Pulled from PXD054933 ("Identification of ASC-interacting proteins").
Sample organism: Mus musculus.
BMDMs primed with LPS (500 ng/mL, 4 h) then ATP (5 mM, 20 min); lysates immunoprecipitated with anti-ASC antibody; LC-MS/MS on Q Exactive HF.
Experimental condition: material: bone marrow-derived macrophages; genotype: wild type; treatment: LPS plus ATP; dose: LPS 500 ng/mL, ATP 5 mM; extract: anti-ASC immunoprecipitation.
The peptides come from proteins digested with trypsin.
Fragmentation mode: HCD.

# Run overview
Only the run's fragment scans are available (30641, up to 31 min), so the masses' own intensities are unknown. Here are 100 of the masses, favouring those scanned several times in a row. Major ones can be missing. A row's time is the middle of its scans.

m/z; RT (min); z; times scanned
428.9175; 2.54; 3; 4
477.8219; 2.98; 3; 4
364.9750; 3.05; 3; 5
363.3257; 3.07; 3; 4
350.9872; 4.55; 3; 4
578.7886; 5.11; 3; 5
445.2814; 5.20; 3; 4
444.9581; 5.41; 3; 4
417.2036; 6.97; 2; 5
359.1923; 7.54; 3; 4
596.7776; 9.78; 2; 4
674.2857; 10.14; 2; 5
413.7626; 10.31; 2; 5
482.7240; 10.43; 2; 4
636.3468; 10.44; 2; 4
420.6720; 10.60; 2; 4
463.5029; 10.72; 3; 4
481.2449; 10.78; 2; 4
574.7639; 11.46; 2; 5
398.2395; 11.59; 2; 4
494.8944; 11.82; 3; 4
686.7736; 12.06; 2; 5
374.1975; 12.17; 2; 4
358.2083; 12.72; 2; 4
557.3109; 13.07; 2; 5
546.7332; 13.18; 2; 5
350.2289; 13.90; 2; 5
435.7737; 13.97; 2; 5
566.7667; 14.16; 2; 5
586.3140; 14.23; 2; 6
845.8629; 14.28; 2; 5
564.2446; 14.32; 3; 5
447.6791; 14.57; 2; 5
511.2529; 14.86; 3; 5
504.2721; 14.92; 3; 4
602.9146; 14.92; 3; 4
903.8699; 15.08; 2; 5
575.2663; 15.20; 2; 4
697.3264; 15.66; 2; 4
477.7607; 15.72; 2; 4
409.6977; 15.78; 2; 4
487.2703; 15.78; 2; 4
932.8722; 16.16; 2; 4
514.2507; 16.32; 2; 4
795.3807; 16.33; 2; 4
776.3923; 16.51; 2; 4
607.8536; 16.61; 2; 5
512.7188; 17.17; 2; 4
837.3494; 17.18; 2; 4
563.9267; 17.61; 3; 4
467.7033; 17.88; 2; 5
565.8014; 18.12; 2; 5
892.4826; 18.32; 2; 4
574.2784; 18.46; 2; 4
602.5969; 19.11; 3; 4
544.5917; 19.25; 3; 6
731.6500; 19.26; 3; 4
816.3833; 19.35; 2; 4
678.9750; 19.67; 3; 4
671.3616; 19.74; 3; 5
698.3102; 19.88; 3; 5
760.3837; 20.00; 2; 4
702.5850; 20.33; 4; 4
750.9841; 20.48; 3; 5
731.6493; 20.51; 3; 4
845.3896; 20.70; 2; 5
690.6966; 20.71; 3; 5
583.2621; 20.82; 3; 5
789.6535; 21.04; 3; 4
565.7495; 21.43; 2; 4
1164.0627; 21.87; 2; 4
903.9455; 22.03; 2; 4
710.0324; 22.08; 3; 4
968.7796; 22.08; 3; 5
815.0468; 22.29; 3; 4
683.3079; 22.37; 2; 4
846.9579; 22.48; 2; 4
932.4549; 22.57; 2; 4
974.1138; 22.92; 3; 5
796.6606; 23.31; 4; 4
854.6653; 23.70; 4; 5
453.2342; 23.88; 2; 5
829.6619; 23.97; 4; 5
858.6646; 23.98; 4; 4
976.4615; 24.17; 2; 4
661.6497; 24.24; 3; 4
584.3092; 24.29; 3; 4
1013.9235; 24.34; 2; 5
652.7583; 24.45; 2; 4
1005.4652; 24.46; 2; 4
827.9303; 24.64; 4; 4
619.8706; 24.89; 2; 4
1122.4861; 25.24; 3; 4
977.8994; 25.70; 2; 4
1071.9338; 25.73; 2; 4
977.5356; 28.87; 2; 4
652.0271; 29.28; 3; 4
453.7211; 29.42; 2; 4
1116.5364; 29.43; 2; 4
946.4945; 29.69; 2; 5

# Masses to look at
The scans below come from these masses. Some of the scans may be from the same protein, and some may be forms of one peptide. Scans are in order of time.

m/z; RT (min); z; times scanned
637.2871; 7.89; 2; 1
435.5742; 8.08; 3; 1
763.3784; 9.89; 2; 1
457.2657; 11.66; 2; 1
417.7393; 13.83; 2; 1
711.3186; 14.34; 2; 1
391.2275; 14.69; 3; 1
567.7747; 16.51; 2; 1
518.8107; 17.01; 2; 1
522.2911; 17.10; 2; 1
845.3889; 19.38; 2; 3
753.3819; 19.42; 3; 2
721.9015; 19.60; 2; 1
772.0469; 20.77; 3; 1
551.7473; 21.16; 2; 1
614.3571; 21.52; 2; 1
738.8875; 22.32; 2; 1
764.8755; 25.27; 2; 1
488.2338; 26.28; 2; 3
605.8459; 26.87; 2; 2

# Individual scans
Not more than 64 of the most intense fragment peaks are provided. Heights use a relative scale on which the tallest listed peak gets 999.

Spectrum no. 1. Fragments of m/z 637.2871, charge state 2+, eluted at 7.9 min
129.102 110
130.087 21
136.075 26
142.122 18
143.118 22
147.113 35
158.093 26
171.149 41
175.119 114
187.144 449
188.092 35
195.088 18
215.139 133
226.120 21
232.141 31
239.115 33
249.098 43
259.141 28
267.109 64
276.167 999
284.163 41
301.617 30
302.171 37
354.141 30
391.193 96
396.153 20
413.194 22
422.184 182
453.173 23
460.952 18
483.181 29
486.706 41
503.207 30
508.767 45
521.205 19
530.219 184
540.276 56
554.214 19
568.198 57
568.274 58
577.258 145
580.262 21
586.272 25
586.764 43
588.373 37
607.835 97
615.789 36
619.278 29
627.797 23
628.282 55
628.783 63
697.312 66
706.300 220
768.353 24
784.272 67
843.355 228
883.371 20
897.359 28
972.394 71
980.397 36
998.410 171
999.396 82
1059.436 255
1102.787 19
Best candidate: TLSEHEADDTR, almost certain, 99%
From: Coiled-coil domain-containing protein 88B (Ccdc88b, Q4QRL3)
Peak assignments:
175.12,y1
276.17,y2
391.19,y3
577.26,y5
706.30,y6
843.36,y7
422.18,y7++
972.39,y8
486.71,y8++
1059.44,y9
530.22,y9++
586.76,y10++
215.14,b2
302.17,b3
568.27,b5
697.31,b6
768.35,b7
883.37,b8
998.41,b9
158.09,y1-NH3
259.14,y2-NH3
284.16,b3-H2O
980.40,b9-H2O
187.14,a2
540.28,a5
628.28,parent-H2O++
628.78,parent-NH3++
239.12,internal EH-CO
249.10,internal EH-H2O
267.11,internal EH
354.14,internal SEH
396.15,internal EHE
453.17,internal HEAD
483.18,internal SEHE

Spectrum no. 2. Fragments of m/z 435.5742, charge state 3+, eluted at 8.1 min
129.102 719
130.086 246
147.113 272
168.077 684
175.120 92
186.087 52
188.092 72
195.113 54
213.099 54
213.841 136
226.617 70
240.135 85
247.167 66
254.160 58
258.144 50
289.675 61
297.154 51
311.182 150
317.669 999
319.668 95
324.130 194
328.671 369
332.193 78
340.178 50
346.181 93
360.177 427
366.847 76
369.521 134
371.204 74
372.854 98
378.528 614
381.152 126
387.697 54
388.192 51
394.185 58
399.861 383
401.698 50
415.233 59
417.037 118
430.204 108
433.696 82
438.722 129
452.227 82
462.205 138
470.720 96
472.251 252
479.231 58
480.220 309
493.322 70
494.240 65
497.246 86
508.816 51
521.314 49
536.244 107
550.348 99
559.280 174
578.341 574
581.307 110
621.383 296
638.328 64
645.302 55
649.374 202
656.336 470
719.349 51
Best candidate: RPGPLGAPSTHSK, almost certain, 99%
From: Coiled-coil domain-containing protein 88B (Ccdc88b, Q4QRL3)
Peak assignments:
147.11,y1
371.20,y3
472.25,y4
559.28,y5
656.34,y6
328.67,y6++
254.16,b2
311.18,b3
521.31,b5
578.34,b6
289.68,b6++
649.37,b7
129.10,y1-H2O
130.09,y1-NH3
638.33,y6-H2O
319.67,y6-H2O++
493.32,a5
550.35,a6
621.38,a7

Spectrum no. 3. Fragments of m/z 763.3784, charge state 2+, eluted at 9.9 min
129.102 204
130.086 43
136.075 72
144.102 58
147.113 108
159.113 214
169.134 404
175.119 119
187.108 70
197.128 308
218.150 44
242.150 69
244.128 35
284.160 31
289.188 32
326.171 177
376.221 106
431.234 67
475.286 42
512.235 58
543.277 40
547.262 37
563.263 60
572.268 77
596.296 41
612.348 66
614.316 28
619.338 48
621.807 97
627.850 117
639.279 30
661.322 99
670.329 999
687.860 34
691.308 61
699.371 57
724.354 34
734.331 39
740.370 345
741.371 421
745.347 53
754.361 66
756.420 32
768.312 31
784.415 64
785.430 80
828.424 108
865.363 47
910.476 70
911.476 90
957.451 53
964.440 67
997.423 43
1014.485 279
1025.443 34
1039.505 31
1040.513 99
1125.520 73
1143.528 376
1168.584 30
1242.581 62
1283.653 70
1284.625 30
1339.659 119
Best candidate: SVPVEGESEHVSAAK, almost certain, 99%
From: General vesicular transport factor p115 (Uso1, Q9Z1Z0)
Peak assignments:
147.11,y1
218.15,y2
289.19,y3
376.22,y4
475.29,y5
612.35,y6
828.42,y8
957.45,y9
1014.49,y10
1143.53,y11
572.27,y11++
1242.58,y12
621.81,y12++
1339.66,y13
670.33,y13++
187.11,b2
284.16,b3
129.10,y1-H2O
130.09,y1-NH3
724.35,y7-NH3
1125.52,y11-H2O
563.26,y11-H2O++
661.32,y13-H2O++
159.11,a2
169.13,internal VP-CO
197.13,internal VP
326.17,internal PVE
512.24,internal PVEGE

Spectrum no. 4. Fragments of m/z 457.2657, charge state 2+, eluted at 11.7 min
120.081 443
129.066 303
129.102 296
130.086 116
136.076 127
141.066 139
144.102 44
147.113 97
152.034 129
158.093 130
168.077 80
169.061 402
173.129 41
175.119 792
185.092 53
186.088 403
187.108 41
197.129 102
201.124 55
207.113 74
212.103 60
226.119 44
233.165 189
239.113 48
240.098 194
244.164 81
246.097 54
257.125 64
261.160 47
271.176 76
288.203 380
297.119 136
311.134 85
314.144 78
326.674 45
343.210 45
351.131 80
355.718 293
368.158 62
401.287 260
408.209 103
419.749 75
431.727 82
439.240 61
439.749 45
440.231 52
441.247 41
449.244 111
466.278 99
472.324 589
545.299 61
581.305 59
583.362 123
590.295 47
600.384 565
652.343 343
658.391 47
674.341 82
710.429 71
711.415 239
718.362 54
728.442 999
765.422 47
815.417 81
Best candidate: GQQQALLR, almost certain, 99%
From: Coiled-coil domain-containing protein 88B (Ccdc88b, Q4QRL3)
Peak assignments:
175.12,y1
288.20,y2
401.29,y3
472.32,y4
600.38,y5
728.44,y6
186.09,b2
314.14,b3
271.18,y2-NH3
583.36,y5-NH3
711.42,y6-NH3
168.08,b2-H2O
169.06,b2-NH3
297.12,b3-NH3
158.09,a2
257.13,internal QQ
441.25,internal QQAL

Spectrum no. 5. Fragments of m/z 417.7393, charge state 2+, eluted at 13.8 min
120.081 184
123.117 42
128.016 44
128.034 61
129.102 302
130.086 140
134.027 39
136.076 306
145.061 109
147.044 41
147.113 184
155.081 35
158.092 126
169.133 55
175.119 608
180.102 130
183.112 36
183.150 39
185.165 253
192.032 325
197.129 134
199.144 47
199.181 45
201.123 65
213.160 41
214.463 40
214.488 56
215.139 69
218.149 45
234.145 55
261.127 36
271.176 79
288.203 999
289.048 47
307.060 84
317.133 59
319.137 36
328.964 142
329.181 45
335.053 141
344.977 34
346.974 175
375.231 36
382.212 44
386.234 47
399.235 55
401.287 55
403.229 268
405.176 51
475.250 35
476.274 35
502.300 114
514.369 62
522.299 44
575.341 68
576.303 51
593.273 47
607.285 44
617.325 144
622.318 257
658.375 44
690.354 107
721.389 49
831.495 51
Best candidate: LVFEQAK, almost certain, 98%
From: Protein Niban 2 (Niban2, Q8R1F1)
Peak assignments:
147.11,y1
218.15,y2
475.25,y4
622.32,y5
721.39,y6
213.16,b2
617.33,b5
129.10,y1-H2O
130.09,y1-NH3
201.12,y2-NH3
329.18,y3-NH3
185.17,a2
120.08,F immonium

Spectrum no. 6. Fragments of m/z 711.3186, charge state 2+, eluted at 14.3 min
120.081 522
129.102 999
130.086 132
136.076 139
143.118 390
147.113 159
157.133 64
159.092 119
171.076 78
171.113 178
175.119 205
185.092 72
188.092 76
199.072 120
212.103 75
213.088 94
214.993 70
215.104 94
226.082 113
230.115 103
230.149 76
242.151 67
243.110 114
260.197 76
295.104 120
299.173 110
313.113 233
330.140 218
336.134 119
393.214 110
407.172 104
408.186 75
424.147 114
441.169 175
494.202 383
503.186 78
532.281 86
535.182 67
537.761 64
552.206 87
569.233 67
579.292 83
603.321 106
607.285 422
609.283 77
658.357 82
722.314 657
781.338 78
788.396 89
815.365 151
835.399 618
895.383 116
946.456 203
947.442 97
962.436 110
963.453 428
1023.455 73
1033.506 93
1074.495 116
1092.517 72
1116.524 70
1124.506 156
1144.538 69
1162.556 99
Best candidate: ESNQQLDLSAC[+58.0055]R, highly likely, 90%
From: Coiled-coil domain-containing protein 88B (Ccdc88b, Q4QRL3)
Peak assignments:
175.12,y1
336.13,y2
407.17,y3
494.20,y4
607.29,y5
722.31,y6
835.40,y7
963.45,y8
815.37,b7
1074.50,y9-NH3
199.07,b2-H2O
313.11,b3-H2O
441.17,b4-H2O
569.23,b5-H2O
330.14,internal SNQ

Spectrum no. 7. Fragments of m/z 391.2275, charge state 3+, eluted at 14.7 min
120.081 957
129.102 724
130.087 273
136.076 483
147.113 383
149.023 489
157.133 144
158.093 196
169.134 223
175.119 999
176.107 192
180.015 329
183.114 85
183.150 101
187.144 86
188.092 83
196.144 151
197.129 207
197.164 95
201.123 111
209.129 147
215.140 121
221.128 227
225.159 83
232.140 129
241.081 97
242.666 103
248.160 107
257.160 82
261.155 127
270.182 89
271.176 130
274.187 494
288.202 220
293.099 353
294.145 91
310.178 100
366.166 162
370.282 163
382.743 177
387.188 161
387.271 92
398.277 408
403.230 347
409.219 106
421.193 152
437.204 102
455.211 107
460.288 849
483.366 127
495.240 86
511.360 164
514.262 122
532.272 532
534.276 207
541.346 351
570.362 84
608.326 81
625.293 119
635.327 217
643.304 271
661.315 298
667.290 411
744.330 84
Best candidate: KLGVLEEEVR, almost certain, 99%
From: Coiled-coil domain-containing protein 88B (Ccdc88b, Q4QRL3)
Peak assignments:
175.12,y1
274.19,y2
403.23,y3
532.27,y4
661.32,y5
398.28,b4
511.36,b5
158.09,y1-NH3
257.16,y2-NH3
514.26,y4-H2O
643.30,y5-H2O
225.16,b2-NH3
370.28,a4
483.37,a5
270.18,internal LGV

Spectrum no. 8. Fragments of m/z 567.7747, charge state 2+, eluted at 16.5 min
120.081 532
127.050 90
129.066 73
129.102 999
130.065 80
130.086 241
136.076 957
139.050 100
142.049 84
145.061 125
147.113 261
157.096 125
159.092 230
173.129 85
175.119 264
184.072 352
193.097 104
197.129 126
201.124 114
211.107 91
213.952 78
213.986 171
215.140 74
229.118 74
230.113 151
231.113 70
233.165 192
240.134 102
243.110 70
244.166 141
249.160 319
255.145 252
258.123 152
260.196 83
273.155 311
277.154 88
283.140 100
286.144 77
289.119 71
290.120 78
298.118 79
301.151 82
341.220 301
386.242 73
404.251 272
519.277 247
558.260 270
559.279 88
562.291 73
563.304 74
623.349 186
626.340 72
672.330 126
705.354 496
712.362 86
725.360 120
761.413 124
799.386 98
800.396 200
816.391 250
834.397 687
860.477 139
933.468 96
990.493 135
Best candidate: GSGVEWDGSIK, almost certain, 99%
From: Coiled-coil domain-containing protein 88B (Ccdc88b, Q4QRL3)
Peak assignments:
147.11,y1
260.20,y2
404.25,y4
519.28,y5
705.35,y6
834.40,y7
933.47,y8
990.49,y9
145.06,b2
301.15,b4
129.10,y1-H2O
130.09,y1-NH3
386.24,y4-H2O
816.39,y7-H2O
127.05,b2-H2O
184.07,b3-H2O
283.14,b4-H2O
273.16,a4
159.09,W immonium

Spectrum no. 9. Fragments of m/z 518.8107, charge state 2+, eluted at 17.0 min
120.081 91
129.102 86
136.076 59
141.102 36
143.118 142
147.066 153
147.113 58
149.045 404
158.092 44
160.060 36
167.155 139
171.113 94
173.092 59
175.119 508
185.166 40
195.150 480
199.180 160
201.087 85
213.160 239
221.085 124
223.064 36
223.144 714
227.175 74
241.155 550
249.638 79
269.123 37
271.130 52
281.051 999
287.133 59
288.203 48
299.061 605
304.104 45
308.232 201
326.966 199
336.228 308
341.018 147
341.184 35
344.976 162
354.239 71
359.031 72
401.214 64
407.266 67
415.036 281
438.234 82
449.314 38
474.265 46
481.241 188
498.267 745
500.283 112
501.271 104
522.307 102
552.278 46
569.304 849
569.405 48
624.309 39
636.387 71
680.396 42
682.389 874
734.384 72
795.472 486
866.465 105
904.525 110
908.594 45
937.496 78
Best candidate: unknown

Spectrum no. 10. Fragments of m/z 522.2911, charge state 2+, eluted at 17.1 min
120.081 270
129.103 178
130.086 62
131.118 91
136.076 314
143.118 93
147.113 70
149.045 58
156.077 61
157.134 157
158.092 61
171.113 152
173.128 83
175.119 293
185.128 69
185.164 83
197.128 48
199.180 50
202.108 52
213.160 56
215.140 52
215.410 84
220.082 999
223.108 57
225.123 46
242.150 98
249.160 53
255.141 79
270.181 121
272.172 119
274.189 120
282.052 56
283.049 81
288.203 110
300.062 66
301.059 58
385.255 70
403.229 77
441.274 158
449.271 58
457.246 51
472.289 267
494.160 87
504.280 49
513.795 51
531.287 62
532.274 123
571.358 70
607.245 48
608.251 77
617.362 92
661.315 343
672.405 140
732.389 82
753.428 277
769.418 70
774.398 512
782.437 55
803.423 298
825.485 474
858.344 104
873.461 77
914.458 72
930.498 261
Relative to scan 7, the neutral mass is about 128.09 Da lighter. Recurring here: scan 7's y1, y2, y3, y4 and y5. Shifted by that mass: that scan's b4 to 270.18 (b3 here).
Best candidate: LGVLEEEVR, almost certain, 99%
From: Coiled-coil domain-containing protein 88B (Ccdc88b, Q4QRL3)
Peak assignments:
175.12,y1
274.19,y2
403.23,y3
532.27,y4
661.32,y5
774.40,y6
873.46,y7
930.50,y8
171.11,b2
270.18,b3
158.09,y1-NH3
143.12,a2

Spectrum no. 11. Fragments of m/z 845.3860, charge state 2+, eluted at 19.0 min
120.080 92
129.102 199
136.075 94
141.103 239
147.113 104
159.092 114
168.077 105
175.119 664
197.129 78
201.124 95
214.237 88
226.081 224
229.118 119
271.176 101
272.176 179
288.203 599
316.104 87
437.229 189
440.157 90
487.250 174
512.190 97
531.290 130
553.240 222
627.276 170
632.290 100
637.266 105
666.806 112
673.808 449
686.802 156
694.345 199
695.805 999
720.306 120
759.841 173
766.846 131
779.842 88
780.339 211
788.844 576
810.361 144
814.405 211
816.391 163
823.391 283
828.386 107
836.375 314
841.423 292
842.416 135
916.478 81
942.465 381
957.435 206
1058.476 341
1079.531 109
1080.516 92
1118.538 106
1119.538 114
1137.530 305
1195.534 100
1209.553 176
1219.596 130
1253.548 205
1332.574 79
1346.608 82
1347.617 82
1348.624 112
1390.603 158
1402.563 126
Best candidate: not identified

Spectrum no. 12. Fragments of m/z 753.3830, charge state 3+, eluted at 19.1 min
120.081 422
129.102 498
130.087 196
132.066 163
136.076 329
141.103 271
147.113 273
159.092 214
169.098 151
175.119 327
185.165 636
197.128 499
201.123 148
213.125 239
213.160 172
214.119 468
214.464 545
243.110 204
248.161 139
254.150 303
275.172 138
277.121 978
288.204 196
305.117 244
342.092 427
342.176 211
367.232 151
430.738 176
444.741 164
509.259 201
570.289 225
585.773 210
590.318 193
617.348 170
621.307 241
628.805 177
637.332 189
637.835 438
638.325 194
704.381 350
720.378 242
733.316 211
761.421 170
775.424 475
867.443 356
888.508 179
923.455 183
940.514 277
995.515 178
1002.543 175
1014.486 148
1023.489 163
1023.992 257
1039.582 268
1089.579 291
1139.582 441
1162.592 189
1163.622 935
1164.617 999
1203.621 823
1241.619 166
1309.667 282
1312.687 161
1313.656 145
Best candidate: not identified

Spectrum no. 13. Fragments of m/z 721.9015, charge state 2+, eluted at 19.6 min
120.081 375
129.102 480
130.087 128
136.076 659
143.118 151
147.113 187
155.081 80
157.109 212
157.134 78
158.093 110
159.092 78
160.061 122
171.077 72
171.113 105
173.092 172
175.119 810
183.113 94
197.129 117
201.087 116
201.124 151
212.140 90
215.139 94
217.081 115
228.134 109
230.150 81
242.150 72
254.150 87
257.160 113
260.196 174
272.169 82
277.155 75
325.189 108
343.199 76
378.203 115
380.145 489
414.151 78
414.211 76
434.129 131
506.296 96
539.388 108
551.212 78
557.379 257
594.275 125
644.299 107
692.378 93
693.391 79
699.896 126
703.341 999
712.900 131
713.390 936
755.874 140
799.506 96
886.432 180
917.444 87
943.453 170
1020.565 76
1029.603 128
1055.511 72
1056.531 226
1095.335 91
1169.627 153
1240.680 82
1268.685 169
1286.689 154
Best candidate: RQETELEGLLVR, almost certain, 99%
From: Coiled-coil domain-containing protein 88B (Ccdc88b, Q4QRL3)
Peak assignments:
175.12,y1
557.38,y5
799.51,y7
1029.60,y9
1286.69,y11
414.21,b3
644.30,b5
886.43,b7
943.45,b8
1056.53,b9
1169.63,b10
1268.69,b11
157.11,y1-H2O
158.09,y1-NH3
257.16,y2-NH3
506.30,y9-H2O++
712.90,parent-H2O++
713.39,parent-NH3++

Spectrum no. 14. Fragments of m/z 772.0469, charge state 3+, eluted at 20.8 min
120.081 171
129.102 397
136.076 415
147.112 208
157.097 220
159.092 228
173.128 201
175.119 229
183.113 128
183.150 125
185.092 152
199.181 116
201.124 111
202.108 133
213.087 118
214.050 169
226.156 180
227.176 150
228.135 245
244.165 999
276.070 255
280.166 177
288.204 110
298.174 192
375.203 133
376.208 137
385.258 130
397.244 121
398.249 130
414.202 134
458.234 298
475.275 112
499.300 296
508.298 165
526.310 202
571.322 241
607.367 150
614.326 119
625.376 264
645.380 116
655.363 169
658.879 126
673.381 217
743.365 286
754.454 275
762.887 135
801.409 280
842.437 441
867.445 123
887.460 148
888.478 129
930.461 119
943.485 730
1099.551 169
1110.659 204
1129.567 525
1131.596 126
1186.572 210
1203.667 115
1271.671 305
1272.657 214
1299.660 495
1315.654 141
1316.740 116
Best candidate: LGADGAGSTESLGGPLETELPEGR picked at isotope +1, highly likely, 85%
From: Coiled-coil domain-containing protein 88B (Ccdc88b, Q4QRL3)
Peak assignments:
175.12,y1
458.23,y4
571.32,y5
801.41,y7
930.46,y8
414.20,b5

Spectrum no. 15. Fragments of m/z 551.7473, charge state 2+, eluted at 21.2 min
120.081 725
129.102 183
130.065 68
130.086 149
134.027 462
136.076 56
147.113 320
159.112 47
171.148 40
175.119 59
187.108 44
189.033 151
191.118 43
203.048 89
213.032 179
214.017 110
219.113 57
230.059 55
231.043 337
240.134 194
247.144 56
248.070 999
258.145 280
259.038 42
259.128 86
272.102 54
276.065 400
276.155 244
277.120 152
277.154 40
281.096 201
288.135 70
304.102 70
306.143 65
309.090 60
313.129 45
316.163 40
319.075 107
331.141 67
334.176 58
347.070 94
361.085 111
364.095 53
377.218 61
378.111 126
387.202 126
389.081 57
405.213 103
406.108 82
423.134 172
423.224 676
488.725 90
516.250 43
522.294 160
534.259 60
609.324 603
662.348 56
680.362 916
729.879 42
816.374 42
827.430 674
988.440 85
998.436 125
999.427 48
Best candidate: NC[+58.0055]FASVFEK, highly likely, 90%
From: Actin-related protein 2/3 complex subunit 2 (Arpc2, Q9CVB6)
Peak assignments:
147.11,y1
276.16,y2
423.22,y3
522.29,y4
609.32,y5
680.36,y6
827.43,y7
988.44,y8
276.07,b2
423.13,b3
129.10,y1-H2O
130.09,y1-NH3
258.15,y2-H2O
259.13,y2-NH3
405.21,y3-H2O
662.35,y6-H2O
259.04,b2-NH3
406.11,b3-NH3
248.07,a2
159.11,internal SV-CO
187.11,internal SV
191.12,internal FA-CO
219.11,internal FA
247.14,internal VF
277.12,internal FE
281.10,internal C[+58.0055]F-CO
288.14,internal FAS-H2O
306.14,internal FAS
309.09,internal C[+58.0055]F
316.16,internal SVF-H2O
334.18,internal SVF
120.08,F immonium

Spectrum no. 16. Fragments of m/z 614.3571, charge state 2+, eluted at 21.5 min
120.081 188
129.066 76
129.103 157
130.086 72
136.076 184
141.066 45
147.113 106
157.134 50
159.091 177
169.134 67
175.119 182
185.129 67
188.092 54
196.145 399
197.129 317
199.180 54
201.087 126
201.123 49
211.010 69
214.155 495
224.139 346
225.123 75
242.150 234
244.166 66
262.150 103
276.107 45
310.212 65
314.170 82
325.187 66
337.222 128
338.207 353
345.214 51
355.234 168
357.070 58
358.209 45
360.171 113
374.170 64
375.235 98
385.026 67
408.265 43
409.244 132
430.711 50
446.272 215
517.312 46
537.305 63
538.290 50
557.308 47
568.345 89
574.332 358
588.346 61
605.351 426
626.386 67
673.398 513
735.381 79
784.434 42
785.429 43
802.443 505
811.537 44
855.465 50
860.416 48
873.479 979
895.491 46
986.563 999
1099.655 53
Best candidate: QLLAEVQALSR, almost certain, 99%
From: Coiled-coil domain-containing protein 88B (Ccdc88b, Q4QRL3)
Peak assignments:
175.12,y1
262.15,y2
375.24,y3
446.27,y4
574.33,y5
673.40,y6
802.44,y7
873.48,y8
986.56,y9
1099.66,y10
242.15,b2
355.23,b3
358.21,y3-NH3
557.31,y5-NH3
784.43,y7-H2O
855.47,y8-H2O
224.14,b2-H2O
225.12,b2-NH3
337.22,b3-H2O
338.21,b3-NH3
408.27,b4-H2O
409.24,b4-NH3
537.31,b5-H2O
538.29,b5-NH3
214.16,a2
605.35,parent-H2O++
157.13,internal LA-CO
185.13,internal LA
201.09,internal AE
201.12,internal LS
314.17,internal LAE

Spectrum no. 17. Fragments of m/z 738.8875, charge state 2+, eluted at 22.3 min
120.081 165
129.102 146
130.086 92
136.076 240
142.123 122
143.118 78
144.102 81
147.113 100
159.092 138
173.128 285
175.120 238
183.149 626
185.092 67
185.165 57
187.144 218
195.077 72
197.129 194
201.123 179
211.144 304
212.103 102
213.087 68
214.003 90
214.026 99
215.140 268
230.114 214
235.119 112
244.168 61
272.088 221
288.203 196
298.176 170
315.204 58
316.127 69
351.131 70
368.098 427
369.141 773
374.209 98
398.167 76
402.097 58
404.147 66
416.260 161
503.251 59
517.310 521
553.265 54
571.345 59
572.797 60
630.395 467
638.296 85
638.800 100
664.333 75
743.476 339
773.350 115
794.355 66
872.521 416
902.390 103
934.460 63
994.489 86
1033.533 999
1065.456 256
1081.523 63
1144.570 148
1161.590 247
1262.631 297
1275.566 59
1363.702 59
Best candidate: LTTQC[+58.0055]ELLTQLR, highly likely, 90%
From: Coiled-coil domain-containing protein 88B (Ccdc88b, Q4QRL3)
Peak assignments:
175.12,y1
288.20,y2
416.26,y3
517.31,y4
630.40,y5
743.48,y6
872.52,y7
1033.53,y8
1161.59,y9
1262.63,y10
1363.70,y11
215.14,b2
1144.57,y9-NH3
572.80,y9-NH3++
197.13,b2-H2O
298.18,b3-H2O
187.14,a2
212.10,internal TQ-H2O
230.11,internal TQ
404.15,internal C[+58.0055]EL

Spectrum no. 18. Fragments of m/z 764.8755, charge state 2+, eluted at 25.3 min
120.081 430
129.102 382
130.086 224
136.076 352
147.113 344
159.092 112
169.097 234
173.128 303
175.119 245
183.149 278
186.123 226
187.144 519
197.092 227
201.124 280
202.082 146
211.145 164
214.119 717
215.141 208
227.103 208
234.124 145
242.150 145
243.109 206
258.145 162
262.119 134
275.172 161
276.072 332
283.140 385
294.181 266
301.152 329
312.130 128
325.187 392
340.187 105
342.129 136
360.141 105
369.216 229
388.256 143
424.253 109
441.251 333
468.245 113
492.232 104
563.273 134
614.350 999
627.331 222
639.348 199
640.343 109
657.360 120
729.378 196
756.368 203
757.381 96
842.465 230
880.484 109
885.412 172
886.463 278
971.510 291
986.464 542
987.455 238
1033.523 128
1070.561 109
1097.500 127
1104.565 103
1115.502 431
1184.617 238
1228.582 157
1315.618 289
Best candidate: VNSLETEEWFFK, highly likely, 90%
From: Tyrosine-protein kinase HCK (Hck, P08103)
Peak assignments:
147.11,y1
294.18,y2
441.25,y3
627.33,y4
756.37,y5
885.41,y6
986.46,y7
1115.50,y8
1228.58,y9
1315.62,y10
214.12,b2
301.15,b3
129.10,y1-H2O
130.09,y1-NH3
1097.50,y8-H2O
197.09,b2-NH3
283.14,b3-H2O
186.12,a2
342.13,internal ETE-H2O
360.14,internal ETE
120.08,F immonium
159.09,W immonium

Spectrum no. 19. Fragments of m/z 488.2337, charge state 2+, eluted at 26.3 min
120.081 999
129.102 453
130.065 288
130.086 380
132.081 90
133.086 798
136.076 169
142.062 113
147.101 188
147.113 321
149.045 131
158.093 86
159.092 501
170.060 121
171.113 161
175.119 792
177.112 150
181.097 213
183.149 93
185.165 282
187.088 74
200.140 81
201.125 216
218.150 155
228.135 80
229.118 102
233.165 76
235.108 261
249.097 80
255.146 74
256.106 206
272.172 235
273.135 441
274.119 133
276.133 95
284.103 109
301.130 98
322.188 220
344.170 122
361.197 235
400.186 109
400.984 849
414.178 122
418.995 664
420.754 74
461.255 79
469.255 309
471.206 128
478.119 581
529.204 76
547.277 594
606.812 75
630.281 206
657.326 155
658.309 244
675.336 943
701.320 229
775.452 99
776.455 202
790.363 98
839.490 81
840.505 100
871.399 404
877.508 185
Best candidate: unidentified

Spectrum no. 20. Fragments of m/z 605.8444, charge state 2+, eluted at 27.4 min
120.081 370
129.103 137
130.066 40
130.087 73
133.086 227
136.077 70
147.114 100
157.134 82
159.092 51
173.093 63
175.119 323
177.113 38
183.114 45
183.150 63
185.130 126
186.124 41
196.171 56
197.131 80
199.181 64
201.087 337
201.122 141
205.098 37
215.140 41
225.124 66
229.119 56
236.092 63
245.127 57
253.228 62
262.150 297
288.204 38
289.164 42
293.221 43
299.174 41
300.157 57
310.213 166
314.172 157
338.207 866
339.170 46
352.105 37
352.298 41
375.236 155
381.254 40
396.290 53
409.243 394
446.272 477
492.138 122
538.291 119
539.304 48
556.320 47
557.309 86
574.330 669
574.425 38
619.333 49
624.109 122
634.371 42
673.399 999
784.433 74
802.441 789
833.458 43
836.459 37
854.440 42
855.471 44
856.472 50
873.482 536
Compared with scan 16, this peptide measures about 17.03 Da lighter. Recurring here: that scan's y1, y2, y3, y4, y5, y6, y7 and y8. Moved by the same mass: that scan's b2 to 225.12, b3 to 338.21.
Best candidate: [Gln->pyro-Glu]-QLLAEVQALSR, almost certain, 99%
From: Coiled-coil domain-containing protein 88B (Ccdc88b, Q4QRL3)
Peak assignments:
175.12,y1
262.15,y2
375.24,y3
446.27,y4
574.33,y5
673.40,y6
802.44,y7
873.48,y8
225.12,b2
338.21,b3
409.24,b4
538.29,b5
836.46,b8
245.13,y2-NH3
556.32,y5-H2O
557.31,y5-NH3
784.43,y7-H2O
855.47,y8-H2O
197.13,a2
310.21,a3
157.13,internal LA-CO
173.09,internal AE-CO
183.11,internal LS-H2O
185.13,internal LA
201.09,internal AE
201.12,internal LS
229.12,internal EV
299.17,internal VQA
300.16,internal AEV
314.17,internal LAE

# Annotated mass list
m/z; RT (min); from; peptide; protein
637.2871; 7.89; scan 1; TLSEHEADDTR; Ccdc88b
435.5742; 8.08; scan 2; RPGPLGAPSTHSK; Ccdc88b
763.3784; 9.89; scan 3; SVPVEGESEHVSAAK; Uso1
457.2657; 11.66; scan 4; GQQQALLR; Ccdc88b
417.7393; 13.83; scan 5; LVFEQAK; Niban2
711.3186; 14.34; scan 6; ESNQQLDLSAC[+58.0055]R; Ccdc88b
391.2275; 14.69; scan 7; KLGVLEEEVR; Ccdc88b
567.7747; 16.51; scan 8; GSGVEWDGSIK; Ccdc88b
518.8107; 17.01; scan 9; not assigned; -
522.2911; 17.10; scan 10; LGVLEEEVR; Ccdc88b
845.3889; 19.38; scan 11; not assigned; -
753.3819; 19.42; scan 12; not assigned; -
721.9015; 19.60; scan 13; RQETELEGLLVR; Ccdc88b
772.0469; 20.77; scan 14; LGADGAGSTESLGGPLETELPEGR picked at isotope +1; Ccdc88b
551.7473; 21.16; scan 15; NC[+58.0055]FASVFEK; Arpc2
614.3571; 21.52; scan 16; QLLAEVQALSR; Ccdc88b
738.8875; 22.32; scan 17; LTTQC[+58.0055]ELLTQLR; Ccdc88b
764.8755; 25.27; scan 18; VNSLETEEWFFK; Hck
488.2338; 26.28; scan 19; not assigned; -
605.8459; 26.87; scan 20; [Gln->pyro-Glu]-QLLAEVQALSR; Ccdc88b

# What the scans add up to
- Scans 1, 2, 4, 6, 7, 8, 10, 13, 14, 16, 17 and 20: 11 peptides of Coiled-coil domain-containing protein 88B (Ccdc88b, Q4QRL3). These scans cover residues 1054-1063, 1074-1081, 1092-1103, 1217-1240, 1249-1259, 1343-1366 and 1428-1462 of its 1481 residues.